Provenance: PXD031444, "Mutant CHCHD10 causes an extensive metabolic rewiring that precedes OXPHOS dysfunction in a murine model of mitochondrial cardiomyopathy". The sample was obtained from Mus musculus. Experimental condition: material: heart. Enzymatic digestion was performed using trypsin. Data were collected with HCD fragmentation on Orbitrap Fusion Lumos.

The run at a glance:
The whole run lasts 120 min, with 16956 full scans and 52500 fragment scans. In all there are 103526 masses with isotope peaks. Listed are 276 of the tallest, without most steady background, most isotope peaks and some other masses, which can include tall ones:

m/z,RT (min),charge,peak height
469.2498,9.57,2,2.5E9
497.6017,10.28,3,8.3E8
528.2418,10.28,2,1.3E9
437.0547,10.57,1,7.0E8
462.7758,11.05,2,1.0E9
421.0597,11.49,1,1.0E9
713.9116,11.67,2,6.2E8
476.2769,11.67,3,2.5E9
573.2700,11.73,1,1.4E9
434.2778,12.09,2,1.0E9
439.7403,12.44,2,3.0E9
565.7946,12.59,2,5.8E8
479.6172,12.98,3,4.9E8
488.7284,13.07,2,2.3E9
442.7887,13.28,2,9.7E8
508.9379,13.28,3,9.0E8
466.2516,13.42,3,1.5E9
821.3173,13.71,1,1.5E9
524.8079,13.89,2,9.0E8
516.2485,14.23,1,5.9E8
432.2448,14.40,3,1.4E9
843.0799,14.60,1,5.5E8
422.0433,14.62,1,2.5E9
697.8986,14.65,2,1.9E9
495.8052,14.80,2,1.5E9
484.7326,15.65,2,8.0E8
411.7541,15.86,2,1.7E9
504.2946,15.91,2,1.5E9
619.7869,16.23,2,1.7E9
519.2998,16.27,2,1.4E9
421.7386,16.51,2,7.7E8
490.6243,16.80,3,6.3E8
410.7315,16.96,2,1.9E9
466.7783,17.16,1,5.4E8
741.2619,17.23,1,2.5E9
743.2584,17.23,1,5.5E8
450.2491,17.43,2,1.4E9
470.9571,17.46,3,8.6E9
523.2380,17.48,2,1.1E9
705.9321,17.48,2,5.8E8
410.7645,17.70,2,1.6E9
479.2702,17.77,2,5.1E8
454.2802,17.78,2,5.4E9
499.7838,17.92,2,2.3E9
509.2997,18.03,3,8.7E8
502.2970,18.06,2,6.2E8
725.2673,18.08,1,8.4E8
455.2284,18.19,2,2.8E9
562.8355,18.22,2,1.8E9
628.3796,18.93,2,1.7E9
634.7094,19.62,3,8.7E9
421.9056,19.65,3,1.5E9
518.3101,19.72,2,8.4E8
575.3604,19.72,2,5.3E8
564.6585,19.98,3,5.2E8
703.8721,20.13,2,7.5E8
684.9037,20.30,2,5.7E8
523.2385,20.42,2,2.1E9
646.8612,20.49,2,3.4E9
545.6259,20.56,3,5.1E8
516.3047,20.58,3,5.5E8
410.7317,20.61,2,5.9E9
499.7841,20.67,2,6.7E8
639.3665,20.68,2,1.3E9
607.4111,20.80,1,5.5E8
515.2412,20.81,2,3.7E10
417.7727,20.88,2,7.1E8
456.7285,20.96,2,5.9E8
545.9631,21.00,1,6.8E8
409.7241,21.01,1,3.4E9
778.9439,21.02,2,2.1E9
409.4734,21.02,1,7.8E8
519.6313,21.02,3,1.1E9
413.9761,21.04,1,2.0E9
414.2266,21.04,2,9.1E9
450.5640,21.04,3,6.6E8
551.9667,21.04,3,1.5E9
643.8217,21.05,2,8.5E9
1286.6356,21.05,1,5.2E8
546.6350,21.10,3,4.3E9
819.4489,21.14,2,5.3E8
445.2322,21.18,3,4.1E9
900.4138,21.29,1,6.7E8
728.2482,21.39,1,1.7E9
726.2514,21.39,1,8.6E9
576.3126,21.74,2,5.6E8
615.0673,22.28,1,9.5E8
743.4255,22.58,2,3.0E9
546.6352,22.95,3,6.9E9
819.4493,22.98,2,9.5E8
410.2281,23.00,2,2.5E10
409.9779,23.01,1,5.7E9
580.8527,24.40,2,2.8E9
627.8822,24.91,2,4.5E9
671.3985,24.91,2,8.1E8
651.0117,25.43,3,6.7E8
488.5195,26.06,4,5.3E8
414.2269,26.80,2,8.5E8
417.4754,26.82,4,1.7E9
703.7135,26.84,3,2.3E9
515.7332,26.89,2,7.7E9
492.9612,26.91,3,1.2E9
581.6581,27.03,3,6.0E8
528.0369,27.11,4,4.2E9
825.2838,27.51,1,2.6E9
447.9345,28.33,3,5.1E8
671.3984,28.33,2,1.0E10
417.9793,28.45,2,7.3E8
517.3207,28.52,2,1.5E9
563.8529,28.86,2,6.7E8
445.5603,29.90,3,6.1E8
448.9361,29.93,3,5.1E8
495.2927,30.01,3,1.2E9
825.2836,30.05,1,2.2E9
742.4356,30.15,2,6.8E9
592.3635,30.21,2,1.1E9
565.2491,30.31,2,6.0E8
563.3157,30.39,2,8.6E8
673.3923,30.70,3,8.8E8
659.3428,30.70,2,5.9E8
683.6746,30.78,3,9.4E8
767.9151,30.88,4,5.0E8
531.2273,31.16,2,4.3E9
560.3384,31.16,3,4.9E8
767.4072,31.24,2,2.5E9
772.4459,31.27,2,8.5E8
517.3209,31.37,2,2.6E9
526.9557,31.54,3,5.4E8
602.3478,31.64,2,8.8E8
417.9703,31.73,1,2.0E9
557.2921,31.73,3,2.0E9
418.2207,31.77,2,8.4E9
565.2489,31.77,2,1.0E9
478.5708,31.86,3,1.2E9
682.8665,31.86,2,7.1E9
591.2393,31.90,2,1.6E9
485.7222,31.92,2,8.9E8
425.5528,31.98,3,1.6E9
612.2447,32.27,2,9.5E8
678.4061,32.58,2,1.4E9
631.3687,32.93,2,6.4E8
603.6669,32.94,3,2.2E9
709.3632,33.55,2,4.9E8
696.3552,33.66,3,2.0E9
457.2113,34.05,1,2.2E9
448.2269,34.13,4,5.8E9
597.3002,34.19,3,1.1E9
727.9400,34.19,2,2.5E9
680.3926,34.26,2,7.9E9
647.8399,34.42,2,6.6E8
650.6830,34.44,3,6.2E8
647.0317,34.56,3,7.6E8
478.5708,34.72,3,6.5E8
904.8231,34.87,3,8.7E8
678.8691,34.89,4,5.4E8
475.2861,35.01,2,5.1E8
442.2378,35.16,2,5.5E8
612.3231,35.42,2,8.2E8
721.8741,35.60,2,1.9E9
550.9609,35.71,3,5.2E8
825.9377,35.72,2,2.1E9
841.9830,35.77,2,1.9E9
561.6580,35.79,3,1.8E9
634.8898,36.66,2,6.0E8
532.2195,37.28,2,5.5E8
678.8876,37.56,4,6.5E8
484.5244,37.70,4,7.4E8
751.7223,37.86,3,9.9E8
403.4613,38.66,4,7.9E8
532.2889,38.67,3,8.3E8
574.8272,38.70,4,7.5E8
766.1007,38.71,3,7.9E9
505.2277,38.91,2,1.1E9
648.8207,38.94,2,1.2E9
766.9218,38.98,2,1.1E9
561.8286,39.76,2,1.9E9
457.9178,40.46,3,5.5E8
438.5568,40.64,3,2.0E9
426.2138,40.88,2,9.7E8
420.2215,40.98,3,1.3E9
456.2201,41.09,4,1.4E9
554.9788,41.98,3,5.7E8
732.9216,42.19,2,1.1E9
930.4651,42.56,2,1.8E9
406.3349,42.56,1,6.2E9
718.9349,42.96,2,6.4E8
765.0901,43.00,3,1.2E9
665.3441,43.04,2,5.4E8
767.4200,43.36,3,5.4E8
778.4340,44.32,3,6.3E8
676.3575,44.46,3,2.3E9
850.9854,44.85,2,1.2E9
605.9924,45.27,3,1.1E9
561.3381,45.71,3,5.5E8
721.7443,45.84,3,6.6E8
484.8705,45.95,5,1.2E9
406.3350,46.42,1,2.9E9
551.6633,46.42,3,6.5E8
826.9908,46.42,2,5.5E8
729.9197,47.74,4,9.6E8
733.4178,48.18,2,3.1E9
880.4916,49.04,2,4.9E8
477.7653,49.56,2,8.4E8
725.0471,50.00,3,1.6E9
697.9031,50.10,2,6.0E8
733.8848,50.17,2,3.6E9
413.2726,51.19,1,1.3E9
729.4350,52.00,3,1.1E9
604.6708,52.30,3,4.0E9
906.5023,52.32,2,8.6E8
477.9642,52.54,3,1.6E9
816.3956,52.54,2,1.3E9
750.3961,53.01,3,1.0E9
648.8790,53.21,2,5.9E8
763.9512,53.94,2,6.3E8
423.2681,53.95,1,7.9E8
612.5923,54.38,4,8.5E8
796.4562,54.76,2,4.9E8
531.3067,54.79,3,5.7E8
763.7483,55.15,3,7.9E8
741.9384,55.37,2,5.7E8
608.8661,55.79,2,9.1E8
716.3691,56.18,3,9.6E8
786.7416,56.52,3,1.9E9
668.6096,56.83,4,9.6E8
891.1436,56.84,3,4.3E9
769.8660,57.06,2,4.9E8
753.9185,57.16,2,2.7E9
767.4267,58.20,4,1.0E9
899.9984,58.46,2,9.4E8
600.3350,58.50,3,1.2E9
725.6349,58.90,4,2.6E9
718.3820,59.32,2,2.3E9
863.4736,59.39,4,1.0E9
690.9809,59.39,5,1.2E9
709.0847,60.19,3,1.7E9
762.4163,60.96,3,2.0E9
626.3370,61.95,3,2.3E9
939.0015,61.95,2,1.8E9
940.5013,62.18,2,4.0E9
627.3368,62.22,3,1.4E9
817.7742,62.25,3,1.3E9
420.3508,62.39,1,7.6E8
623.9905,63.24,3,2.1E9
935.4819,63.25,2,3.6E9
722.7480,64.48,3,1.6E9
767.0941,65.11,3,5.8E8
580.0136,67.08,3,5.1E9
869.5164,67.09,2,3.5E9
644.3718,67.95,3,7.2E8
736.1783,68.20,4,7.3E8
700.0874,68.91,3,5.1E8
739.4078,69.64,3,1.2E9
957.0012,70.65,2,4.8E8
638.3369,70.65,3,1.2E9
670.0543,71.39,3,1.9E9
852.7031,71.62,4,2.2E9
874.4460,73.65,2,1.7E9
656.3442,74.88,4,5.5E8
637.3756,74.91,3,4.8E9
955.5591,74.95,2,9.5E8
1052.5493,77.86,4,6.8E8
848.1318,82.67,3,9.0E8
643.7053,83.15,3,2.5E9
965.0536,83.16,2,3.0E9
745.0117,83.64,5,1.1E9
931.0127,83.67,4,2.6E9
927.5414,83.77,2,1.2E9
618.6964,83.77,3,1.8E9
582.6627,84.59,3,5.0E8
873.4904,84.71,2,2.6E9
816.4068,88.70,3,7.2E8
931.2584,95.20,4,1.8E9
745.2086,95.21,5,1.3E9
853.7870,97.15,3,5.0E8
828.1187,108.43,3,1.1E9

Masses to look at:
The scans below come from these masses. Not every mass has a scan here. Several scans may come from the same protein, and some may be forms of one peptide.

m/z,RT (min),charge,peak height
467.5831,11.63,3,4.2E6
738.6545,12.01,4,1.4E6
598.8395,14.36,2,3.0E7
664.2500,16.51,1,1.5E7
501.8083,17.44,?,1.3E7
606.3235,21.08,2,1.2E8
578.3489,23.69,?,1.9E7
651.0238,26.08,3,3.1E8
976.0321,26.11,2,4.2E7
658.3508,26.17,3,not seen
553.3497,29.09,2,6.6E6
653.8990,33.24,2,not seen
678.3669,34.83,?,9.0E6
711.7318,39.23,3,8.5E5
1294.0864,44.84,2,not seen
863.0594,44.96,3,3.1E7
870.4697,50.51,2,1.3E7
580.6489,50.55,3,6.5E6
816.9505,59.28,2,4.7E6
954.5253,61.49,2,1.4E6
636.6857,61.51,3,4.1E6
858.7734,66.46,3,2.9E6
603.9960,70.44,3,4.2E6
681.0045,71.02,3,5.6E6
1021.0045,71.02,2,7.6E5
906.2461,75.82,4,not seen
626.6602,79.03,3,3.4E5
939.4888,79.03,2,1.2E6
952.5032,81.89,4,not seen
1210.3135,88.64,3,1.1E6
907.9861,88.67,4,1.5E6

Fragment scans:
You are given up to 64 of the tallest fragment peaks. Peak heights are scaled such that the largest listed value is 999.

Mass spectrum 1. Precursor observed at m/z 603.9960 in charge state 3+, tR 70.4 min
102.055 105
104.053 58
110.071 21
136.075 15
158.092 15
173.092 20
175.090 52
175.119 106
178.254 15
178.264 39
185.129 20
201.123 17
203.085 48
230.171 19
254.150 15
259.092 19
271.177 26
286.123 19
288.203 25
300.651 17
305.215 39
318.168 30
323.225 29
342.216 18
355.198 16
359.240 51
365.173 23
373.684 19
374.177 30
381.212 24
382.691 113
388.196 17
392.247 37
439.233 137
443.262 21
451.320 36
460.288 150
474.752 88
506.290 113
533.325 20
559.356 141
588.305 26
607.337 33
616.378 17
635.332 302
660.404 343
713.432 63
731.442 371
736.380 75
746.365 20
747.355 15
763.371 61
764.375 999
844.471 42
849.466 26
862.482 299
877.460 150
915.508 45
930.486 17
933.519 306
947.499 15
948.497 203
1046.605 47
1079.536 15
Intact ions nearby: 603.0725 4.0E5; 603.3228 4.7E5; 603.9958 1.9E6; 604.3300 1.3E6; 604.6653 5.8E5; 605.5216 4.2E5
Leading candidate: [TMTpro]-SNEEIAMATVTALR, almost certain
From: Fructose-bisphosphate aldolase A (Aldoa, P05064)
Ion assignments:
* 764.375 = b(4)
* 731.442 = y(7)
* 660.404 = y(6)
* 933.519 = y(9)
* 635.332 = b(3)
* 862.482 = y(8)
* 948.497 = b(6)
* 460.288 = y(4)
* 877.460 = b(5)
* 559.356 = y(5)
* 506.290 = b(2)
* 175.119 = y(1)
* 102.055 = immonium E
* 736.380 = a(4)
* 713.432 = y(7)-H2O
* 104.053 = immonium M
* 175.090 = internal AM-CO
* 359.240 = y(3)
* 203.085 = internal AM
* 1046.605 = y(10)
* 915.508 = y(9)-H2O
* 844.471 = y(8)-H2O
* 305.215 = tag ion
* 392.247 = b(1)
* 607.337 = a(3)
* 849.466 = a(5)
* 271.177 = y(2)-NH3
* 288.203 = y(2)
* 443.262 = y(4)-NH3
* 185.129 = internal IA
* 746.365 = b(4)-H2O
* 173.092 = internal AT
* 259.092 = internal EE
* 342.216 = y(3)-NH3
* 201.123 = internal TV
* 930.486 = b(6)-H2O
* 1079.536 = b(7)
* 747.355 = b(4)-NH3
* 158.092 = y(1)-NH3

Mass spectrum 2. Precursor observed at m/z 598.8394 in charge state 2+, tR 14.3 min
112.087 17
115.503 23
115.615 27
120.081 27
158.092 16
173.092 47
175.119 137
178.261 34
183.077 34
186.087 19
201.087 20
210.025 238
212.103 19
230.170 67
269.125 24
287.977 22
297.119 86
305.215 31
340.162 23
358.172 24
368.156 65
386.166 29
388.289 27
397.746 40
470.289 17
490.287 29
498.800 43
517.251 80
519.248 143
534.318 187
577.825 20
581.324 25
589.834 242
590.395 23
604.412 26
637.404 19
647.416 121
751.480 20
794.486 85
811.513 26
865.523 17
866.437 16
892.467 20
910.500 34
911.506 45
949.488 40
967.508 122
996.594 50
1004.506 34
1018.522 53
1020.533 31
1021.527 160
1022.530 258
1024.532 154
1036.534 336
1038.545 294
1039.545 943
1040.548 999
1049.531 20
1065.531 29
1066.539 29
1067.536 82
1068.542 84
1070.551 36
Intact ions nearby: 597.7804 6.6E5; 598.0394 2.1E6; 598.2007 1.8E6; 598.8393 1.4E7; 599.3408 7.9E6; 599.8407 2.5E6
Leading candidate: EAGGAFGK[TMTpro]R, almost certain
From: ATPase inhibitor, mitochondrial (Atp5if1, O35143)
Ion assignments:
* 589.834 = prec-H2O++
* 534.318 = y(8)++
* 175.119 = y(1)
* 647.416 = y(3)-NH3
* 297.119 = b(4)-H2O
* 794.486 = y(4)-NH3
* 368.156 = b(5)-H2O
* 996.594 = y(7)
* 173.092 = a(2)
* 498.800 = y(7)++
* 397.746 = y(4)-NH3++
* 183.077 = b(2)-H2O
* 305.215 = tag ion
* 386.166 = b(5)
* 490.287 = y(7)-NH3++
* 120.081 = immonium F
* 811.513 = y(4)
* 358.172 = a(5)
* 590.395 = y(2)-NH3
* 201.087 = b(2)
* 637.404 = internal FGK[TMTpro]
* 186.087 = internal AGG
* 865.523 = y(5)-NH3
* 112.087 = immonium R-NH3
* 470.289 = y(6)++
* 158.092 = y(1)-NH3

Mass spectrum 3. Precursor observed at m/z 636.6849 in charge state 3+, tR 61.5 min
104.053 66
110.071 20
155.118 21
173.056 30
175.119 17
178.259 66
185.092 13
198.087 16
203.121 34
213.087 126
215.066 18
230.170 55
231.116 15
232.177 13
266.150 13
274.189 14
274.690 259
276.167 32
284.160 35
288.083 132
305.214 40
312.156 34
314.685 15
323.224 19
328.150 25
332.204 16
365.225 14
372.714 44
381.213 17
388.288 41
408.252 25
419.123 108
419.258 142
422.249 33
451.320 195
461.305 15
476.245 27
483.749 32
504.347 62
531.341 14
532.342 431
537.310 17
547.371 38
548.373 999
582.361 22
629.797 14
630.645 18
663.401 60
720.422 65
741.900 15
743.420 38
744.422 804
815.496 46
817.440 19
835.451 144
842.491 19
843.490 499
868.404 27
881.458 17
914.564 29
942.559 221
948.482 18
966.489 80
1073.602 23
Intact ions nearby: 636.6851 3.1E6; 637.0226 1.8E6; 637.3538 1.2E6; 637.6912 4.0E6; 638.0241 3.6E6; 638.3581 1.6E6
Leading candidate: [TMTpro]-NLPDVVMN[Deamidated]GDPK[TMTpro], almost certain
From: Cysteine desulfurase (Nfs1, Q9Z1J3)
Ion assignments:
* 548.373 = y(2)
* 744.422 = b(4)
* 843.490 = b(5)
* 532.342 = b(2)
* 274.690 = y(2)++
* 942.559 = b(6)
* 451.320 = y(1)
* 835.451 = y(5)
* 419.258 = b(1)
* 288.083 = internal N[Deamidated]GD
* 213.087 = internal PD
* 419.123 = internal MN[Deamidated]GD
* 966.489 = y(6)
* 104.053 = immonium M
* 720.422 = y(4)
* 504.347 = a(2)
* 663.401 = y(3)
* 815.496 = a(5)
* 305.214 = tag ion
* 203.121 = internal VM-CO
* 312.156 = internal PDV
* 483.749 = y(6)++
* 173.056 = internal N[Deamidated]G
* 914.564 = a(6)
* 1073.602 = b(7)
* 817.440 = y(5)-H2O
* 948.482 = y(6)-H2O
* 332.204 = y(3)++
* 231.116 = internal VM
* 185.092 = internal PD-CO

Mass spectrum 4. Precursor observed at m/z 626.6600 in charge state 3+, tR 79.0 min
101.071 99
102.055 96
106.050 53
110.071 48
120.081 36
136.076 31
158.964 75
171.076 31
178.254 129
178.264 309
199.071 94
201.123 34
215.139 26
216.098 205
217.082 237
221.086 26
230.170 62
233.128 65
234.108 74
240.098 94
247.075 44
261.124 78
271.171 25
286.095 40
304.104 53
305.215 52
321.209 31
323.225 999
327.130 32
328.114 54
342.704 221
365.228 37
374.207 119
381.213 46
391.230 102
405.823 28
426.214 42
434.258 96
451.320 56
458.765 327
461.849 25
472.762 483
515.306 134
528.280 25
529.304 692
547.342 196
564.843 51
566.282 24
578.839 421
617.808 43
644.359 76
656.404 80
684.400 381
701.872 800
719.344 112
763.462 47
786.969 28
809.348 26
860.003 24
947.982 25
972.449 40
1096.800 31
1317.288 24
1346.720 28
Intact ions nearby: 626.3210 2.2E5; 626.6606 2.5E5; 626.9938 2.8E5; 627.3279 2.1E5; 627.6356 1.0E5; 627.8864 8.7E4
Leading candidate: [TMTpro]-EIHPYLVMDLEQS, almost certain
From: Apoptosis-associated speck-like protein containing a CARD (Pycard, Q9EPB4)
Ion assignments:
* 701.872 = b(9)++
* 529.304 = b(6)++
* 472.762 = b(5)++
* 578.839 = b(7)++
* 684.400 = b(3)
* 217.082 = y(2)-NH3
* 342.704 = b(3)++
* 216.098 = y(2)-H2O
* 547.342 = b(2)
* 374.207 = internal PYL
* 719.344 = internal PYLVMD
* 391.230 = b(4)++
* 101.071 = immonium Q
* 102.055 = immonium E
* 434.258 = b(1)
* 656.404 = a(3)
* 261.124 = internal PY
* 644.359 = b(8)++
* 234.108 = y(2)
* 233.128 = internal PY-CO
* 106.050 = y(1)
* 305.215 = tag ion
* 110.071 = immonium H
* 247.075 = internal MD
* 136.076 = immonium Y

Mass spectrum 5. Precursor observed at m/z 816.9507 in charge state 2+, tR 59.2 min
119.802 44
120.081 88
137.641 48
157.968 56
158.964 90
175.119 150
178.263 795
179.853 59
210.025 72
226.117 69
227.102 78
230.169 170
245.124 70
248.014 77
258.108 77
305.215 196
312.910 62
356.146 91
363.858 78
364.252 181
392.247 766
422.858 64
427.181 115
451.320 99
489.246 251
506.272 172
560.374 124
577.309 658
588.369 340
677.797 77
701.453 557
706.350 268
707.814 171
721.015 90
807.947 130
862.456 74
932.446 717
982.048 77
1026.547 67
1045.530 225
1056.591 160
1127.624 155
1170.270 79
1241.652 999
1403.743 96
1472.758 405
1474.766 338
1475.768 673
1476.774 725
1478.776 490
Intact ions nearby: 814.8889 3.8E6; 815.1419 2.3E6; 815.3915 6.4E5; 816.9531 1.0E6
Leading candidate: [TMTpro]-SPVLPEEAPFSR, almost certain
From: Protein phosphatase 1 regulatory subunit 12C (Ppp1r12c, Q3UMT1)
Ion assignments:
* 1241.652 = y(11)
* 392.247 = b(1)
* 932.446 = y(8)
* 577.309 = y(5)
* 701.453 = b(4)
* 588.369 = b(3)
* 706.350 = y(6)
* 489.246 = y(4)-NH3
* 1045.530 = y(9)
* 305.215 = tag ion
* 364.252 = a(1)
* 506.272 = y(4)
* 1056.591 = b(7)
* 1127.624 = b(8)
* 175.119 = y(1)
* 807.947 = prec-H2O++
* 560.374 = a(3)
* 427.181 = internal PEEA
* 356.146 = internal PEE
* 120.081 = immonium F
* 227.102 = internal PE
* 245.124 = y(2)-NH3

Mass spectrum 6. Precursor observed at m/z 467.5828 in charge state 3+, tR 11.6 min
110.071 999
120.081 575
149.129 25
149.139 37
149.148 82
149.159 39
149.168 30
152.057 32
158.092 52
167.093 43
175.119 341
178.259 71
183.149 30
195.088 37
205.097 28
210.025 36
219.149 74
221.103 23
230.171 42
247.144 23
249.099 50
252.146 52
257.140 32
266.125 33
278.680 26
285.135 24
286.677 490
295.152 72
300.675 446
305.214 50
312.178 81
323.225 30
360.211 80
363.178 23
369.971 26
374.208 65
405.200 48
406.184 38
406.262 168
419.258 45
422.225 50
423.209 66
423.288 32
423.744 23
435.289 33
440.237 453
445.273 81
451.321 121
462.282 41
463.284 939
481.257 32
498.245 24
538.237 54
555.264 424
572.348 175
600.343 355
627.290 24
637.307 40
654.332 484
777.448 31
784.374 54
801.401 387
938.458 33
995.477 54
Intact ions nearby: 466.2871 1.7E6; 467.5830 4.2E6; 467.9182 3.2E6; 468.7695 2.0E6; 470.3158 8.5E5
Leading candidate: [TMTpro]-TGHFVDQHR, almost certain
From: Apoptosis-associated speck-like protein containing a CARD (Pycard, Q9EPB4)
Ion assignments:
* 110.071 = immonium H
* 463.284 = b(2)
* 120.081 = immonium F
* 654.332 = y(5)
* 440.237 = y(3)
* 300.675 = b(3)++
* 555.264 = y(4)
* 801.401 = y(6)
* 600.343 = b(3)
* 175.119 = y(1)
* 572.348 = a(3)
* 406.262 = b(1)
* 312.178 = y(2)
* 445.273 = b(2)-H2O
* 219.149 = internal FV-CO
* 295.152 = y(2)-NH3
* 423.209 = y(3)-NH3
* 374.208 = b(4)++
* 784.374 = y(6)-NH3
* 995.477 = y(8)
* 538.237 = y(4)-NH3
* 158.092 = y(1)-NH3
* 422.225 = y(3)-H2O
* 305.214 = tag ion
* 167.093 = internal GH-CO
* 637.307 = y(5)-NH3
* 195.088 = internal GH
* 266.125 = internal QH
* 938.458 = y(7)
* 435.289 = a(2)
* 481.257 = b(6)++
* 257.140 = internal HF-CO
* 498.245 = y(8)++
* 285.135 = internal HF
* 247.144 = internal FV
* 423.744 = b(5)++

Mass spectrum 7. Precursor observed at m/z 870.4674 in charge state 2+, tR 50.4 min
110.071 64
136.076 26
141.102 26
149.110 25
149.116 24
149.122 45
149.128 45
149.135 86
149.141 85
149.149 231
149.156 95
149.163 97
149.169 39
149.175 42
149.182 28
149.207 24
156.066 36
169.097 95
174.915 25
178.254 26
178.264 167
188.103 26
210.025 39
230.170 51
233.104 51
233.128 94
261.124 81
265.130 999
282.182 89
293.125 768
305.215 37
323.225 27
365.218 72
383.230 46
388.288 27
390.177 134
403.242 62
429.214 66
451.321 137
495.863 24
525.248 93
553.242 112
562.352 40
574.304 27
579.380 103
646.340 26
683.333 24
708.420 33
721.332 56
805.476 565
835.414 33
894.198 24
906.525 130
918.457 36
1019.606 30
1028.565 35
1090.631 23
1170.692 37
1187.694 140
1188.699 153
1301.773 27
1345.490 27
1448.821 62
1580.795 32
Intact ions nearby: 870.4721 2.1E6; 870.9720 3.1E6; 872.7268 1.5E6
Leading candidate: [Acetyl]-SYPYPALTPEQK[TMTpro], almost certain
From: a variant or close relative of Fructose-bisphosphate aldolase A (Aldoa, P05064)
Ion assignments:
* 805.476 = y(4)
* 1188.699 = y(8) 13C
* 1187.694 = y(8)
* 451.321 = y(1)
* 906.525 = y(5)
* 579.380 = y(2)
* 282.182 = internal PAL
* 429.214 = internal PYPA
* 721.332 = b(6)
* 383.230 = internal PALT
* 562.352 = y(2)-NH3
* 305.215 = tag ion
* 708.420 = y(3)
* 1019.606 = y(6)
* 136.076 = immonium Y
* 1090.631 = y(7)

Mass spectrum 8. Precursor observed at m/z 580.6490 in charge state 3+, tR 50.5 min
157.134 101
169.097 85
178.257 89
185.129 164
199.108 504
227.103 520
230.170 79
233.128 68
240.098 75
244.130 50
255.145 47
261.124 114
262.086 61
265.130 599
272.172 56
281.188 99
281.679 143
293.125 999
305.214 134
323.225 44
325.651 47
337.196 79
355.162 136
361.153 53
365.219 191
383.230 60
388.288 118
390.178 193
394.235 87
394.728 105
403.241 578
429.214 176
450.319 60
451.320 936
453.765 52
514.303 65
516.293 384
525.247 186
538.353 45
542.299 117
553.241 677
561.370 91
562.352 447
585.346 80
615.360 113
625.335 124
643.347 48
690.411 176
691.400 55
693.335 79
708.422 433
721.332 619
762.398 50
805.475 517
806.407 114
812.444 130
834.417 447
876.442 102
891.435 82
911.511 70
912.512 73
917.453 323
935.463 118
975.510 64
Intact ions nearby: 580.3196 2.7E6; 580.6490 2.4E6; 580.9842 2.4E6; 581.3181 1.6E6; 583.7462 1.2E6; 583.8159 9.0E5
Same neutral mass as scan 7, in a different charge state and at about the same time. Shared peaks include scan 7's y(1), y(3) and y(4).
Leading candidate: [Acetyl]-SYPYPALTPEQK[TMTpro], highly likely
From: a variant or close relative of Fructose-bisphosphate aldolase A (Aldoa, P05064)
Ion assignments:
* 451.320 = y(1)
* 403.241 = y(4)++
* 227.103 = internal PE
* 805.475 = y(4)
* 199.108 = internal TP
* 562.352 = y(2)-NH3
* 708.422 = y(3)
* 690.411 = y(3)-H2O
* 429.214 = internal PYPA
* 185.129 = internal AL
* 281.679 = y(2)-NH3++
* 355.162 = internal PEQ
* 305.214 = tag ion
* 542.299 = internal PYPAL
* 261.124 = internal YP
* 394.728 = y(4)-NH3++
* 157.134 = internal AL-CO
* 561.370 = y(2)-H2O
* 394.235 = y(4)-H2O++
* 169.097 = internal PA
* 585.346 = y(8)-H2O++
* 233.128 = internal YP-CO
* 383.230 = internal PALT
* 691.400 = y(3)-NH3
* 453.765 = y(5)++
* 643.347 = internal PYPALT

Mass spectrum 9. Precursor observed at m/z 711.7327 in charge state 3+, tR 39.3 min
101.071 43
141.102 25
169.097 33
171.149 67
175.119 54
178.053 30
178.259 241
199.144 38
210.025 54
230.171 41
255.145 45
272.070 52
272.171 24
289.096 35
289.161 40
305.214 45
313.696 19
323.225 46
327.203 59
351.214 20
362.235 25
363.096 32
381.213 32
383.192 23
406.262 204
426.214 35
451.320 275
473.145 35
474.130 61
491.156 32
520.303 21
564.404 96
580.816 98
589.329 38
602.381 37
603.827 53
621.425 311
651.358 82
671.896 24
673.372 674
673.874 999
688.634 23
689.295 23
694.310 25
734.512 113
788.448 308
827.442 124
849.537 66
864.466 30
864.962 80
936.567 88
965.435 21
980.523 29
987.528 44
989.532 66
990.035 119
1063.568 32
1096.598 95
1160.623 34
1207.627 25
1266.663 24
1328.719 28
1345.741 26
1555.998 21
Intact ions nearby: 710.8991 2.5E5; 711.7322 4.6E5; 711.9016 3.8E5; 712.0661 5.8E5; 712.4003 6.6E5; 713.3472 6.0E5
Leading candidate: [TMTpro]-TPVADPAPPRPPPYTPR, highly likely
From: DnaJ homolog subfamily C member 30, mitochondrial (Dnajc30, P59041)
Ion assignments:
* 673.874 = y(12)++ 13C
* 673.372 = y(12)++
* 788.448 = b(5)
* 406.262 = b(1)
* 827.442 = y(7)
* 580.816 = y(10)-NH3++
* 175.119 = y(1)
* 255.145 = y(2)-NH3
* 305.214 = tag ion
* 589.329 = y(10)++
* 602.381 = b(3)
* 1160.623 = y(10)-NH3
* 1063.568 = y(9)-NH3
* 864.466 = y(16)++
* 1328.719 = y(12)-NH3
* 1345.741 = y(12)
* 272.171 = y(2)
* 383.192 = internal PVAD
* 351.214 = internal PPR

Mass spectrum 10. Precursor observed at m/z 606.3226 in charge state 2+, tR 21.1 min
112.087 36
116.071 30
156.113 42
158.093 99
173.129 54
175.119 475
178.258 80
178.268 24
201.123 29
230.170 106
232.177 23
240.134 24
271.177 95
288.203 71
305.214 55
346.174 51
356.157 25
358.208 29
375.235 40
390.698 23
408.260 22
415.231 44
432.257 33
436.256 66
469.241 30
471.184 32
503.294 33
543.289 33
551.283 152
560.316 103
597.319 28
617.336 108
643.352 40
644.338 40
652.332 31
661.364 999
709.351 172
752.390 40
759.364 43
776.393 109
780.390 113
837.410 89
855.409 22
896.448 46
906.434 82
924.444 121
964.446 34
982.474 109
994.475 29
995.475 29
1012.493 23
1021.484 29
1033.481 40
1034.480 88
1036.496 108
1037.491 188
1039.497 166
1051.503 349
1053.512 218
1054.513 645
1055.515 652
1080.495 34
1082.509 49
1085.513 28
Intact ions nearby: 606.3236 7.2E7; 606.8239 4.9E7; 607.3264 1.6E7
Leading candidate: [TMTpro]-MDTGAGSIR, almost certain
From: ATPase inhibitor, mitochondrial (Atp5if1, O35143)
Ion assignments:
* 661.364 = y(7)
* 175.119 = y(1)
* 709.351 = b(4)
* 551.283 = b(2)
* 924.444 = b(7)
* 780.390 = b(5)
* 776.393 = y(8)
* 560.316 = y(6)
* 158.093 = y(1)-NH3
* 271.177 = y(2)-NH3
* 837.410 = b(6)
* 906.434 = b(7)-H2O
* 288.203 = y(2)
* 436.256 = b(1)
* 305.214 = tag ion
* 173.129 = internal SI-CO
* 896.448 = a(7)
* 415.231 = y(4)-NH3
* 759.364 = y(8)-NH3
* 375.235 = y(3)
* 643.352 = y(7)-H2O
* 644.338 = y(7)-NH3
* 752.390 = a(5)
* 112.087 = immonium R-NH3
* 432.257 = y(4)
* 543.289 = y(6)-NH3
* 503.294 = y(5)
* 652.332 = b(3)
* 201.123 = internal SI
* 358.208 = y(3)-NH3
* 597.319 = prec-H2O++
* 408.260 = a(1)

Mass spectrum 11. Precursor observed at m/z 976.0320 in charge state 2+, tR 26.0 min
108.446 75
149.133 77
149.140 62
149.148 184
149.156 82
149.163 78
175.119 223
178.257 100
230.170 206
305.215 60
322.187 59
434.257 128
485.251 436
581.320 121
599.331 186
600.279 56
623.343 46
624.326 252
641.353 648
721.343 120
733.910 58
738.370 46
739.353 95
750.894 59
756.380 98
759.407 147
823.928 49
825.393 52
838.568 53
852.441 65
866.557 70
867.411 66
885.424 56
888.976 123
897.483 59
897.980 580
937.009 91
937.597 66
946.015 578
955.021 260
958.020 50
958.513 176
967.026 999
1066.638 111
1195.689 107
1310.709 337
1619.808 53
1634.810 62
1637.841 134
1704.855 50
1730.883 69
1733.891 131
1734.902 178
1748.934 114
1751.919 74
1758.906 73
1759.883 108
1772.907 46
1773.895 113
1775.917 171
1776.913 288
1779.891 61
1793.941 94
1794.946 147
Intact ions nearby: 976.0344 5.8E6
Leading candidate: [TMTpro]-EK[TMTpro]AEEDRYFR, almost certain
From: ATPase inhibitor, mitochondrial (Atp5if1, O35143)
Ion assignments:
* 967.026 = prec-H2O++
* 641.353 = y(4)
* 485.251 = y(3)
* 1310.709 = b(6)
* 624.326 = y(4)-NH3
* 175.119 = y(1)
* 759.407 = y(9)++
* 434.257 = b(1)
* 888.976 = b(9)++
* 1066.638 = b(4)
* 1195.689 = b(5)
* 756.380 = y(5)
* 739.353 = y(5)-NH3
* 866.557 = b(2)
* 937.597 = b(3)
* 867.411 = y(6)-H2O
* 305.215 = tag ion
* 322.187 = y(2)
* 750.894 = y(9)-NH3++
* 733.910 = b(7)++
* 885.424 = y(6)
* 838.568 = a(2)
* 738.370 = y(5)-H2O
* 623.343 = y(4)-H2O

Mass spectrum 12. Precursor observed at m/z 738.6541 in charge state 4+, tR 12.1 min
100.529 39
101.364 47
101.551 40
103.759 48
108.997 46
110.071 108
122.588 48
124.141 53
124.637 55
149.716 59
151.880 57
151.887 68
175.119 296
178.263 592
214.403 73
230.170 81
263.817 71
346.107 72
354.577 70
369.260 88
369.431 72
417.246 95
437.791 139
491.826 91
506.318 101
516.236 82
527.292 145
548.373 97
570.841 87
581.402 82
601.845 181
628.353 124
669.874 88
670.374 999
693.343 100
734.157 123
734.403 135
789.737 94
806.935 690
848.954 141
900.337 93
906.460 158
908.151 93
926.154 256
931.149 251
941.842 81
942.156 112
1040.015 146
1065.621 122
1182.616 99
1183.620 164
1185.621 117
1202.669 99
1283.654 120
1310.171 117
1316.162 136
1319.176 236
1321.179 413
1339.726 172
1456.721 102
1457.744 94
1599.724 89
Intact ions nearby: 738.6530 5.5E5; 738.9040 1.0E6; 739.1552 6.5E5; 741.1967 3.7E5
Leading candidate: [TMTpro]-K[TMTpro]HHEDEIDHHSK[TMTpro]EIER, almost certain
From: ATPase inhibitor, mitochondrial (Atp5if1, O35143)
Ion assignments:
* 670.374 = y(8)++
* 806.935 = b(8)++
* 175.119 = y(1)
* 601.845 = y(7)++
* 1339.726 = y(8)
* 906.460 = y(12)++
* 848.954 = y(11)++
* 437.791 = b(2)++
* 734.403 = prec-NH3++++
* 628.353 = b(5)++
* 734.157 = prec-H2O++++
* 1065.621 = y(6)
* 110.071 = immonium H
* 506.318 = b(3)++
* 693.343 = y(14)+++
* 1202.669 = y(7)
* 417.246 = y(3)
* 369.260 = b(1)++
* 570.841 = b(4)++

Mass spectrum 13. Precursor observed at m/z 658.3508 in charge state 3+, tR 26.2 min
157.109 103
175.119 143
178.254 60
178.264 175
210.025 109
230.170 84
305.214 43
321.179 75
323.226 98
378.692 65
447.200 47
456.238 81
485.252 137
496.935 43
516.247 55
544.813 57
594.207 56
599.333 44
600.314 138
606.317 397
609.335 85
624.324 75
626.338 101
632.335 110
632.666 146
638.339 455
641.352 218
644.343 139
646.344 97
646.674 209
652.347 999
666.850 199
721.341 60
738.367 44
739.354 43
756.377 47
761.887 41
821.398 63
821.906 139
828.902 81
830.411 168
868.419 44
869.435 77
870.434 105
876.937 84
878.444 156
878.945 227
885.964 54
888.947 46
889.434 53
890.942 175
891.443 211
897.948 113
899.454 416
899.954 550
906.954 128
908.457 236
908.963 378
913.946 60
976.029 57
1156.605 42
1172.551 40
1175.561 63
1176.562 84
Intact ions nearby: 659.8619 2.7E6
Relative to scan 11, this peptide measures about 21.98 Da heavier. Shared peaks include that scan's y(1), y(3), y(4) and y(5). Moved by the same mass: that scan's b(1) to 456.238.
Leading candidate: [TMTpro]-EK[TMTpro]AEEDRYFR + a sodium ion in place of a proton (+21.982 Da) (site open), highly likely
From: ATPase inhibitor, mitochondrial (Atp5if1, O35143)
Ion assignments:
* 652.347 = prec-H2O+++
* 641.352 = y(4)
* 891.443 = b(9)-NH3++
* 666.850 = b(6)++
* 175.119 = y(1)
* 485.252 = y(3)
* 157.109 = y(1)-H2O
* 609.335 = b(5)++
* 456.238 = b(1)
* 321.179 = y(4)++
* 624.324 = y(4)-NH3
* 378.692 = y(5)++
* 544.813 = b(4)++
* 756.377 = y(5)
* 738.367 = y(5)-H2O
* 305.214 = tag ion
* 739.354 = y(5)-NH3

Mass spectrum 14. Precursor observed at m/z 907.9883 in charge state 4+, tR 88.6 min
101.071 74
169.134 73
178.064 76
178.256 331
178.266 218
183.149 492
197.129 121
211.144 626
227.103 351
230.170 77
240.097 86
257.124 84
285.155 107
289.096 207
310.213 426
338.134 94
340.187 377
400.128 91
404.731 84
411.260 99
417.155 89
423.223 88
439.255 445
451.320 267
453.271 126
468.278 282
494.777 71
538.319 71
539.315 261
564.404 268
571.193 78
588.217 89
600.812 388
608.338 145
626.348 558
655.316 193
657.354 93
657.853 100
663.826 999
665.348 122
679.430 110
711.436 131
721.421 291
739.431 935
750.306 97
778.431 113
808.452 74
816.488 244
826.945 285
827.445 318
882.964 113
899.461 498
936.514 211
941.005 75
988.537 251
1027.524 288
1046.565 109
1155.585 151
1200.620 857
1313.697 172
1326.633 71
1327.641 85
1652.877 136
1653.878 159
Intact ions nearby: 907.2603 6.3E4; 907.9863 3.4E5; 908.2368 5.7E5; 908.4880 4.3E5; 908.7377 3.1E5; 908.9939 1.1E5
Leading candidate: [TMTpro]-YASIC[Carbamidomethyl]QQNGIVPIVEPEILPDGDHDLK[TMTpro], almost certain
From: Fructose-bisphosphate aldolase A (Aldoa, P05064) (or a close relative)
Ion assignments:
* 739.431 = b(4)
* 1200.620 = y(8)
* 211.144 = internal PI
* 626.348 = b(3)
* 899.461 = b(5)
* 183.149 = internal PI-CO
* 439.255 = internal PIVE
* 310.213 = internal IVP
* 600.812 = y(8)++
* 340.187 = internal PEI
* 227.103 = internal EP
* 827.445 = y(12)++ 13C
* 721.421 = b(4)-H2O
* 1027.524 = b(6)
* 826.945 = y(12)++
* 468.278 = b(1)
* 564.404 = y(2)
* 451.320 = y(1)
* 539.315 = b(2)
* 988.537 = y(6)
* 816.488 = y(4)
* 289.096 = internal C[Carbamidomethyl]Q
* 1313.697 = y(9)
* 1653.878 = y(12) 13C
* 1155.585 = b(7)
* 608.338 = b(3)-H2O
* 1652.877 = y(12)
* 711.436 = a(4)
* 453.271 = internal PEIL
* 665.348 = internal PIVEPE
* 197.129 = internal VP
* 679.430 = y(3)
* 285.155 = internal NGI
* 657.853 = y(9)++ 13C
* 657.354 = y(9)++
* 417.155 = internal C[Carbamidomethyl]QQ
* 1327.641 = b(9) 13C
* 257.124 = internal QQ
* 941.005 = y(14)++
* 101.071 = immonium Q
* 169.134 = internal VP-CO
* 1326.633 = b(9)
* 494.777 = y(6)++

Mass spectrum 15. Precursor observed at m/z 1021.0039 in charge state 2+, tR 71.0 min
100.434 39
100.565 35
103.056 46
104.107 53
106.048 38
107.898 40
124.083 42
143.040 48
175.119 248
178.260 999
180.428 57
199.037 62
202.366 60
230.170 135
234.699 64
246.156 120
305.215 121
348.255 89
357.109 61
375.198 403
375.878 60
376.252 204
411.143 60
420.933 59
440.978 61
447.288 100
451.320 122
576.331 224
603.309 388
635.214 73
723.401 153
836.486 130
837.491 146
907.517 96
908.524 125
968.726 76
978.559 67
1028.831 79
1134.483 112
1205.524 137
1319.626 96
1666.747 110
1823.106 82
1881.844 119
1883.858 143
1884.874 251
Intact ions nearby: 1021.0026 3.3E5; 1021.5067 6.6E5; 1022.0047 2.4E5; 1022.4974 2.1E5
Leading candidate: [TMTpro]-AAEFLAAC[Carbamidomethyl]AGGDLDEAR, almost certain
From: Protein phosphatase 1 regulatory subunit 12C (Ppp1r12c, Q3UMT1)
Ion assignments:
* 375.198 = y(3)
* 603.309 = y(5)
* 175.119 = y(1)
* 576.331 = b(3)
* 376.252 = b(1)
* 723.401 = b(4)
* 1205.524 = y(12)
* 836.486 = b(5)
* 305.215 = tag ion
* 246.156 = y(2)
* 1134.483 = y(11)
* 447.288 = b(2)
* 907.517 = b(6)
* 348.255 = a(1)
* 978.559 = b(7)

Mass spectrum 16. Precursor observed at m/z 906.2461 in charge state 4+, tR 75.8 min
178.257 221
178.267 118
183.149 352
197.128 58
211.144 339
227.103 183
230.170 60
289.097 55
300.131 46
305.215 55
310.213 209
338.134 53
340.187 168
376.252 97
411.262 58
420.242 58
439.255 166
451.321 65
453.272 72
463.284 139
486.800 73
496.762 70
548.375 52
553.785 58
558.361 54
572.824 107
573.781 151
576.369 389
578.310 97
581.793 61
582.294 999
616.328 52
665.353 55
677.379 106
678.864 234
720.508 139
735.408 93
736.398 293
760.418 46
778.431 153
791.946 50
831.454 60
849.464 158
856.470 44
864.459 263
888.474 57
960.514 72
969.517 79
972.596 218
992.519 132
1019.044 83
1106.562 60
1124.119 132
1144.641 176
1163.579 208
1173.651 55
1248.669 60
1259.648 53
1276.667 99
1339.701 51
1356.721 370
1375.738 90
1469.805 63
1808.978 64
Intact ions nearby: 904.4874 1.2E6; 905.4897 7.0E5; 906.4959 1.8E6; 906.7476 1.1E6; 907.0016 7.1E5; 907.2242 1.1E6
Leading candidate: [TMTpro]-ASIC[Carbamidomethyl]QQNGIVPIVEPEILPDGDHDLK[TMTpro]R, almost certain
From: Fructose-bisphosphate aldolase A (Aldoa, P05064) (or a close relative)
Ion assignments:
* 576.369 = b(3)
* 1356.721 = y(9)
* 183.149 = internal PI-CO
* 211.144 = internal PI
* 736.398 = b(4)
* 864.459 = b(5)
* 678.864 = y(9)++
* 972.596 = y(5)
* 310.213 = internal IVP
* 1163.579 = b(8)
* 227.103 = internal EP
* 1144.641 = y(7)
* 340.187 = internal PEI
* 439.255 = internal PIVE
* 720.508 = y(3)
* 463.284 = b(2)
* 1124.119 = y(17)++
* 992.519 = b(6)
* 572.824 = y(7)++
* 1276.667 = b(9)
* 376.252 = b(1)
* 735.408 = y(10)++
* 1375.738 = b(10)
* 1019.044 = y(15)++
* 969.517 = y(14)++
* 486.800 = y(5)++
* 960.514 = y(14)-H2O++
* 453.272 = internal PEIL
* 1808.978 = y(13)
* 1469.805 = y(10)
* 1248.669 = a(9)
* 1106.562 = b(7)
* 197.128 = internal VP
* 305.215 = tag ion
* 1173.651 = y(18)++
* 289.097 = internal C[Carbamidomethyl]Q
* 665.353 = internal PIVEPE
* 558.361 = b(3)-H2O
* 548.375 = a(3)
* 1339.701 = y(9)-NH3
* 791.946 = y(11)++
* 300.131 = internal QNG
* 856.470 = y(12)++

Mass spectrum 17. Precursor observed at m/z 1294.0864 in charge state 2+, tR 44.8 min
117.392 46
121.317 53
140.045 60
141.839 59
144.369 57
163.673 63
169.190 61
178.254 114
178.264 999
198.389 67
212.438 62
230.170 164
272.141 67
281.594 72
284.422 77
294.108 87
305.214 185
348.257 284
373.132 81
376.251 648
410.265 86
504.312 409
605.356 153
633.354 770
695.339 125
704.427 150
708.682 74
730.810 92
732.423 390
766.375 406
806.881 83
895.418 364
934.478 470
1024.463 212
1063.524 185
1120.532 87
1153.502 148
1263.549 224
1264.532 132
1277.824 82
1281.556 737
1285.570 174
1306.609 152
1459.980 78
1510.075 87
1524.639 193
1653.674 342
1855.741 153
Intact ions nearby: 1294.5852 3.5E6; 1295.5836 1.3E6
Leading candidate: [TMTpro]-AQEVSDEGADQEEEAYLRED, almost certain
From: Diablo IAP-binding mitochondrial protein (Diablo, Q9JIQ3)
Ion assignments:
* 633.354 = b(3)
* 1281.556 = y(10)
* 376.251 = b(1)
* 934.478 = b(6)
* 504.312 = b(2)
* 766.375 = y(6)
* 732.423 = b(4)
* 895.418 = y(7)
* 1653.674 = y(14)
* 348.257 = a(1)
* 1263.549 = y(10)-H2O
* 1024.463 = y(8)
* 1524.639 = y(13)
* 305.214 = tag ion
* 1063.524 = b(7)
* 1285.570 = prec-NH3++
* 1855.741 = y(16)
* 605.356 = a(3)
* 1306.609 = b(10)
* 704.427 = a(4)
* 1153.502 = y(9)
* 1264.532 = y(10)-NH3
* 695.339 = y(5)
* 1120.532 = b(8)

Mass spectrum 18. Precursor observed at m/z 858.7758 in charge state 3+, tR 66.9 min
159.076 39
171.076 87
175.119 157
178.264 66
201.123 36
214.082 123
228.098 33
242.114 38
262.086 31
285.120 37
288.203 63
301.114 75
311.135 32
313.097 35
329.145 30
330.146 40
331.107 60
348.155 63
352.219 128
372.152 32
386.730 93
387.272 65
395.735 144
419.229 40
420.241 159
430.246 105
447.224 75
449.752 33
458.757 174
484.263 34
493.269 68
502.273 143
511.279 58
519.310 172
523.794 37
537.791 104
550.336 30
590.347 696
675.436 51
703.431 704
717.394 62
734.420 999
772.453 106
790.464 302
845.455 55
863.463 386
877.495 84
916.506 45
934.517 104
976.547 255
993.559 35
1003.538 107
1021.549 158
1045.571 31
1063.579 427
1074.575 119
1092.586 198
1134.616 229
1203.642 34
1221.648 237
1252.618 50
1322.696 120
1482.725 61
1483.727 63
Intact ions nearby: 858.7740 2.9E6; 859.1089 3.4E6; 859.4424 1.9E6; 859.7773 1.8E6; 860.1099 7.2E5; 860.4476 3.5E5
Leading candidate: [TMTpro]-DVALSSGSAC[Carbamidomethyl]TSASLEPSYVLR, almost certain
From: Cysteine desulfurase (Nfs1, Q9Z1J3)
Ion assignments:
* 734.420 = y(6)
* 703.431 = b(4)
* 590.347 = b(3)
* 1063.579 = y(9)
* 863.463 = y(7)
* 790.464 = b(5)
* 976.547 = y(8)
* 1221.648 = y(11)
* 1134.616 = y(10)
* 1092.586 = b(9)
* 519.310 = b(2)
* 420.241 = b(1)
* 1021.549 = b(8)
* 175.119 = y(1)
* 1322.696 = y(12)
* 1074.575 = b(9)-H2O
* 1003.538 = b(8)-H2O
* 772.453 = b(5)-H2O
* 934.517 = b(7)
* 877.495 = b(6)
* 447.224 = internal PSYV
* 387.272 = y(3)
* 348.155 = internal PSY
* 1483.727 = y(13) 13C
* 288.203 = y(2)
* 717.394 = y(6)-NH3
* 1482.725 = y(13)
* 845.455 = y(7)-H2O
* 675.436 = a(4)
* 1252.618 = b(10)
* 916.506 = b(7)-H2O
* 330.146 = internal PSY-H2O
* 159.076 = internal SA
* 201.123 = internal LS
* 993.559 = a(8)
* 1203.642 = y(11)-H2O
* 1045.571 = y(9)-H2O
* 262.086 = internal C[Carbamidomethyl]T
* 550.336 = y(4)

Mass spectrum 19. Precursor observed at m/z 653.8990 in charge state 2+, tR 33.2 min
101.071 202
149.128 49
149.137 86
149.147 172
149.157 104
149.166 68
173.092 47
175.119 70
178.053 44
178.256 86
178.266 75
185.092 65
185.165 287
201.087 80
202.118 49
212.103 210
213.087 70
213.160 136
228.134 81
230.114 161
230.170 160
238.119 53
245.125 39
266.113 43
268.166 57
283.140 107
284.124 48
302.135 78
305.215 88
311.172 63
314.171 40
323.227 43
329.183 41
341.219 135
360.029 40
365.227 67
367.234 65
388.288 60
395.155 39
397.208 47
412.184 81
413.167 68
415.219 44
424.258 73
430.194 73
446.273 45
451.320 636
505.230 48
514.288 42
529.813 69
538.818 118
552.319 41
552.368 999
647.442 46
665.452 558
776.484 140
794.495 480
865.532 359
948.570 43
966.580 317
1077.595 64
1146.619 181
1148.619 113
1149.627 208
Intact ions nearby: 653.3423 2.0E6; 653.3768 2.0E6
Leading candidate: LVQTAELTK[TMTpro], almost certain
From: Glia maturation factor beta (Gmfb, Q9CQI3) (or a close relative)
Ion assignments:
* 552.368 = y(2)
* 451.320 = y(1)
* 665.452 = y(3)
* 794.495 = y(4)
* 865.532 = y(5)
* 966.580 = y(6)
* 185.165 = a(2)
* 212.103 = internal QT-H2O
* 101.071 = immonium Q
* 230.114 = internal QT
* 776.484 = y(4)-H2O
* 213.160 = b(2)
* 341.219 = b(3)
* 538.818 = y(7)-H2O++
* 305.215 = tag ion
* 228.134 = internal VQ
* 201.087 = internal AE
* 302.135 = internal TAE
* 430.194 = internal QTAE
* 424.258 = b(4)-H2O
* 311.172 = internal VQT-H2O
* 202.118 = internal QT-CO
* 284.124 = internal TAE-H2O
* 173.092 = internal TA
* 647.442 = y(3)-H2O
* 415.219 = internal TAEL
* 948.570 = y(6)-H2O
* 329.183 = internal VQT
* 314.171 = internal AEL

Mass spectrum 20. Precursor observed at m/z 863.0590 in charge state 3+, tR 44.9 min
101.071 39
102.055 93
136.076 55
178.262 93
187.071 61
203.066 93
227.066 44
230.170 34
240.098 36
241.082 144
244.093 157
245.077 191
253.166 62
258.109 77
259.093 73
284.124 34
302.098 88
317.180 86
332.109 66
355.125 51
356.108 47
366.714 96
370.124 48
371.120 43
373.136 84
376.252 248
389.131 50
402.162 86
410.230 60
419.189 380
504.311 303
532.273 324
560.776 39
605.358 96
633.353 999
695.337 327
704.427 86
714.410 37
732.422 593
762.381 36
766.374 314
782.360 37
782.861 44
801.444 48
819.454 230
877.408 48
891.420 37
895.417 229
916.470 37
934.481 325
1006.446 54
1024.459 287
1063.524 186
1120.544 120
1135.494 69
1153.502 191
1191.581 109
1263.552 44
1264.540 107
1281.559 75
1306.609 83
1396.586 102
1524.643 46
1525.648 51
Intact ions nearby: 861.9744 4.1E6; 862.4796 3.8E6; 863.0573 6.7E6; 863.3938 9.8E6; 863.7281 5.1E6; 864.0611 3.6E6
Same neutral mass as scan 17, at another charge and at about the same time. Shared peaks include that scan's b(10), y(5), y(6), y(7), y(8), y(9), y(10) and y(13).
Leading candidate: [TMTpro]-AQEVSDEGADQEEEAYLRED, almost certain
From: Diablo IAP-binding mitochondrial protein (Diablo, Q9JIQ3)
Ion assignments:
* 633.353 = b(3)
* 732.422 = b(4)
* 419.189 = y(3)
* 695.337 = y(5)
* 934.481 = b(6)
* 532.273 = y(4)
* 766.374 = y(6)
* 504.311 = b(2)
* 1024.459 = y(8)
* 376.252 = b(1)
* 819.454 = b(5)
* 895.417 = y(7)
* 245.077 = y(2)-H2O
* 1153.502 = y(9)
* 1063.524 = b(7)
* 244.093 = internal DQ
* 241.082 = internal EE-H2O
* 1120.544 = b(8)
* 1191.581 = b(9)
* 1264.540 = y(10)-NH3
* 1396.586 = y(11)
* 605.358 = a(3)
* 102.055 = immonium E
* 203.066 = internal SD
* 302.098 = internal DEG
* 704.427 = a(4)
* 402.162 = y(3)-NH3
* 373.136 = internal DQE
* 1306.609 = b(10)
* 258.109 = internal QE
* 1281.559 = y(10)
* 259.093 = internal EE
* 1135.494 = y(9)-H2O
* 332.109 = internal SDE
* 187.071 = internal EG
* 136.076 = immonium Y
* 1006.446 = y(8)-H2O
* 1525.648 = y(13) 13C
* 355.125 = internal DQE-H2O
* 389.131 = internal SDEG
* 801.444 = b(5)-H2O
* 877.408 = y(7)-H2O
* 1524.643 = y(13)
* 1263.552 = y(10)-H2O
* 101.071 = immonium Q
* 714.410 = b(4)-H2O
* 916.470 = b(6)-H2O
* 240.098 = internal QE-H2O

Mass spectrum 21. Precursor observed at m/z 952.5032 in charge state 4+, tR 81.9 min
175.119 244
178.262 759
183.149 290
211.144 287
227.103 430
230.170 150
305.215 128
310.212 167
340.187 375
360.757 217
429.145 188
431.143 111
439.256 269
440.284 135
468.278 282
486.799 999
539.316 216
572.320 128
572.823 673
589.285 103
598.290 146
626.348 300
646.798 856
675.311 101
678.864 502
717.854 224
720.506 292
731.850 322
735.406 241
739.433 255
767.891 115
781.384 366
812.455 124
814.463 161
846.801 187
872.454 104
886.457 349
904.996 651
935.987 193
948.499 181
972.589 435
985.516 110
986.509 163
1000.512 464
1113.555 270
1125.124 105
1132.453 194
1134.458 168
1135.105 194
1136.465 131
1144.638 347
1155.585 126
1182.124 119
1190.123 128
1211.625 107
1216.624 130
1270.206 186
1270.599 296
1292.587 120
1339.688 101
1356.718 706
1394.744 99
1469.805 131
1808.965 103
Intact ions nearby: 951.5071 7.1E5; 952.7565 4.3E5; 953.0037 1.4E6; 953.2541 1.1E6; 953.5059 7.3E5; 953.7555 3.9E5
Relative to scan 14, this peptide measures about 178.06 Da heavier. The peaks in common include scan 14's b(1), b(2), b(3), b(4) and b(7).
Leading candidate: [TMTpro]-YASIC[Carbamidomethyl]QQNGIVPIVEPEILPDGDHDLK[TMTpro]R with a sodium ion in place of a proton (+21.982 Da); the site is not settled, highly likely
From: Fructose-bisphosphate aldolase A (Aldoa, P05064) (or a close relative)
Ion assignments:
* 486.799 = y(5)++
* 1356.718 = y(9)
* 572.823 = y(7)++
* 904.996 = y(13)++
* 678.864 = y(9)++
* 972.589 = y(5)
* 227.103 = internal PE
* 340.187 = internal PEI
* 1144.638 = y(7)
* 626.348 = b(3)
* 720.506 = y(3)
* 183.149 = internal PI-CO
* 211.144 = internal PI
* 468.278 = b(1)
* 439.256 = internal ILPD
* 739.433 = b(4)
* 175.119 = y(1)
* 735.406 = y(10)++
* 360.757 = y(3)++
* 539.316 = b(2)
* 1135.105 = y(17)++
* 846.801 = y(20)+++
* 310.212 = internal IVP
* 440.284 = a(1)
* 1469.805 = y(10)
* 305.215 = tag ion
* 1155.585 = b(7)
* 1211.625 = b(27)+++
* 1339.688 = y(9)-NH3

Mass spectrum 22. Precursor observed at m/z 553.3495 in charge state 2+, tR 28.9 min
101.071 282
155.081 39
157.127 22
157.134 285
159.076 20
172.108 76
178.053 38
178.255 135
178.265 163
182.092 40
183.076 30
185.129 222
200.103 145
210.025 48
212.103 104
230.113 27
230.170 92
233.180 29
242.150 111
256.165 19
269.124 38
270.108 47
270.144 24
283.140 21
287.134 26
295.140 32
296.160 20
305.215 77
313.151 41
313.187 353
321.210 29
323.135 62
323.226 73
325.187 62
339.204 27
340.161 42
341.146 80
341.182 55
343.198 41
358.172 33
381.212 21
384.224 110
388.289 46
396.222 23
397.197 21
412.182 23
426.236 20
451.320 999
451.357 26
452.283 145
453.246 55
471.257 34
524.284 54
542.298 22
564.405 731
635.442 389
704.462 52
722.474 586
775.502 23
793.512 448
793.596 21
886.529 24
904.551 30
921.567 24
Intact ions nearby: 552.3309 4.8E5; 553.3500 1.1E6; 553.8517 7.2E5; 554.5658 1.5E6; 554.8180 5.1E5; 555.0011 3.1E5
Leading candidate: ALQASALK[TMTpro], almost certain
From: Fructose-bisphosphate aldolase A (Aldoa, P05064)
Ion assignments:
* 451.320 = y(1)
* 564.405 = y(2)
* 722.474 = y(4)
* 793.512 = y(5)
* 635.442 = y(3)
* 313.187 = b(3)
* 157.134 = a(2)
* 101.071 = immonium Q
* 185.129 = b(2)
* 200.103 = internal QA
* 452.283 = y(6)-H2O++
* 242.150 = internal LQ
* 384.224 = b(4)
* 212.103 = internal ASA-H2O
* 305.215 = tag ion
* 172.108 = internal QA-CO
* 453.246 = b(5)-H2O
* 524.284 = b(6)-H2O
* 704.462 = y(4)-H2O
* 343.198 = internal ASAL
* 269.124 = internal QAS-H2O
* 471.257 = b(5)
* 358.172 = internal QASA
* 904.551 = y(6)-NH3
* 230.113 = internal ASA
* 287.134 = internal QAS
* 921.567 = y(6)
* 775.502 = y(5)-H2O
* 542.298 = b(6)
* 296.160 = b(3)-NH3
* 159.076 = internal AS

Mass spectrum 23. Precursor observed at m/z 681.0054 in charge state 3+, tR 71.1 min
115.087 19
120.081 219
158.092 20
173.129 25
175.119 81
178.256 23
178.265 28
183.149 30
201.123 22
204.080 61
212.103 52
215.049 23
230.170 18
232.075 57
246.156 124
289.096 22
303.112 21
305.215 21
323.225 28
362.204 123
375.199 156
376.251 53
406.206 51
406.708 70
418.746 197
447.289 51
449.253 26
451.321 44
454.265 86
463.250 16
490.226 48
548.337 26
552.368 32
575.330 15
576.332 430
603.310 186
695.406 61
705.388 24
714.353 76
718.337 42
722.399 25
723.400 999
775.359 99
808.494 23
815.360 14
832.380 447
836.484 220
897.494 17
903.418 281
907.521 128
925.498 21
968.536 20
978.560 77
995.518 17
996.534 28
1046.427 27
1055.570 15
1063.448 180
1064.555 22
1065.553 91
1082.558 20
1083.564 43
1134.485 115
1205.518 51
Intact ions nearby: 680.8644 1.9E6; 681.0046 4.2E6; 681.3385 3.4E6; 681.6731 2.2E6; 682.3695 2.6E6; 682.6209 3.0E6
Same neutral mass as scan 15, at another charge and at about the same time. Shared peaks include that scan's b(6), b(7), y(1), y(2), y(3), y(5), y(11) and y(12).
Leading candidate: [TMTpro]-AAEFLAAC[Carbamidomethyl]AGGDLDEAR, almost certain
From: Protein phosphatase 1 regulatory subunit 12C (Ppp1r12c, Q3UMT1)
Ion assignments:
* 723.400 = b(4)
* 832.380 = y(8)
* 576.332 = b(3)
* 903.418 = y(9)
* 836.484 = b(5)
* 120.081 = immonium F
* 603.310 = y(5)
* 1063.448 = y(10)
* 375.199 = y(3)
* 907.521 = b(6)
* 246.156 = y(2)
* 1134.485 = y(11)
* 775.359 = y(7)
* 175.119 = y(1)
* 978.560 = b(7)
* 204.080 = internal AC[Carbamidomethyl]-CO
* 695.406 = a(4)
* 232.075 = internal AC[Carbamidomethyl]
* 376.251 = b(1)
* 1205.518 = y(12)
* 447.289 = b(2)
* 490.226 = y(4)
* 718.337 = y(6)
* 1046.427 = y(10)-NH3
* 548.337 = a(3)
* 705.388 = b(4)-H2O
* 808.494 = a(5)
* 289.096 = internal C[Carbamidomethyl]AG
* 303.112 = internal AAC[Carbamidomethyl]
* 305.215 = tag ion
* 158.092 = y(1)-NH3
* 815.360 = y(8)-NH3

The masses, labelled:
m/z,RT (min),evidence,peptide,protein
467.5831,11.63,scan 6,[TMTpro]-TGHFVDQHR,Pycard
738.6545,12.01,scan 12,[TMTpro]-K[TMTpro]HHEDEIDHHSK[TMTpro]EIER,Atp5if1
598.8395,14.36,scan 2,EAGGAFGK[TMTpro]R,Atp5if1
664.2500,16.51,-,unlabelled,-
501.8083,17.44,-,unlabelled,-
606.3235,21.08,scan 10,[TMTpro]-MDTGAGSIR,Atp5if1
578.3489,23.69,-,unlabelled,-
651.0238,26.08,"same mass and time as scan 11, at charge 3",[TMTpro]-EK[TMTpro]AEEDRYFR,Atp5if1
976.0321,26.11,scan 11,[TMTpro]-EK[TMTpro]AEEDRYFR,Atp5if1
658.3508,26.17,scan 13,[TMTpro]-EK[TMTpro]AEEDRYFR with a sodium ion in place of a proton (+21.982 Da) (unlocalised),Atp5if1
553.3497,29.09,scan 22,ALQASALK[TMTpro],Aldoa
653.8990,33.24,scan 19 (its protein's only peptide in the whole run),LVQTAELTK[TMTpro],Gmfb (or a close relative) (rests on one peptide)
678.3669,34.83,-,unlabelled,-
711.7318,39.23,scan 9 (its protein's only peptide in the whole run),[TMTpro]-TPVADPAPPRPPPYTPR,Dnajc30 (rests on one peptide)
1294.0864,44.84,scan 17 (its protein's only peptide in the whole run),[TMTpro]-AQEVSDEGADQEEEAYLRED,Diablo (rests on one peptide)
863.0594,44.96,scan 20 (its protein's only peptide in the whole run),[TMTpro]-AQEVSDEGADQEEEAYLRED,Diablo (rests on one peptide)
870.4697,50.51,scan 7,[Acetyl]-SYPYPALTPEQK[TMTpro],a variant or close relative of Aldoa
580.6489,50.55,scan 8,[Acetyl]-SYPYPALTPEQK[TMTpro],a variant or close relative of Aldoa
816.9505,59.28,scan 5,[TMTpro]-SPVLPEEAPFSR,Ppp1r12c
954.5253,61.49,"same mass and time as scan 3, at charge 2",[TMTpro]-NLPDVVMN[Deamidated]GDPK[TMTpro],Nfs1
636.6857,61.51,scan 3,[TMTpro]-NLPDVVMN[Deamidated]GDPK[TMTpro],Nfs1
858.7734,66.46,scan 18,[TMTpro]-DVALSSGSAC[Carbamidomethyl]TSASLEPSYVLR,Nfs1
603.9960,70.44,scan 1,[TMTpro]-SNEEIAMATVTALR,Aldoa
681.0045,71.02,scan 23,[TMTpro]-AAEFLAAC[Carbamidomethyl]AGGDLDEAR,Ppp1r12c
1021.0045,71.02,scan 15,[TMTpro]-AAEFLAAC[Carbamidomethyl]AGGDLDEAR,Ppp1r12c
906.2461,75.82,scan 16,[TMTpro]-ASIC[Carbamidomethyl]QQNGIVPIVEPEILPDGDHDLK[TMTpro]R,Aldoa (or a close relative)
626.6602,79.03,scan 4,[TMTpro]-EIHPYLVMDLEQS,Pycard
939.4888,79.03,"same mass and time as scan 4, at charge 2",[TMTpro]-EIHPYLVMDLEQS,Pycard
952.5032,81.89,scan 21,[TMTpro]-YASIC[Carbamidomethyl]QQNGIVPIVEPEILPDGDHDLK[TMTpro]R + a sodium ion in place of a proton (+21.982 Da) (site open),Aldoa (or a close relative)
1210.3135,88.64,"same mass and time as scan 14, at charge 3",[TMTpro]-YASIC[Carbamidomethyl]QQNGIVPIVEPEILPDGDHDLK[TMTpro],Aldoa (or a close relative)
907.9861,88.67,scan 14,[TMTpro]-YASIC[Carbamidomethyl]QQNGIVPIVEPEILPDGDHDLK[TMTpro],Aldoa (or a close relative)

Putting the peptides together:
- Scans 1, 7, 8, 14, 16, 21 and 22: 6 peptides of Fructose-bisphosphate aldolase A (Aldoa, P05064) or of its close relatives.
- Scans 2, 10, 11, 12 and 13: 4 peptides of ATPase inhibitor, mitochondrial (Atp5if1, O35143). These scans cover residues 33-60 and 72-87 of its 106 residues.
- Scans 3 and 18: 2 peptides of Cysteine desulfurase (Nfs1, Q9Z1J3). These scans cover residues 338-349 and 374-395 of its 459 residues.
- Scans 4 and 6: 2 peptides of Apoptosis-associated speck-like protein containing a CARD (Pycard, Q9EPB4). These scans cover residues 109-117 and 181-193 of its 193 residues.
- Scans 5, 15 and 23: 2 peptides of Protein phosphatase 1 regulatory subunit 12C (Ppp1r12c, Q3UMT1). These scans cover residues 54-70 and 411-422 of its 782 residues.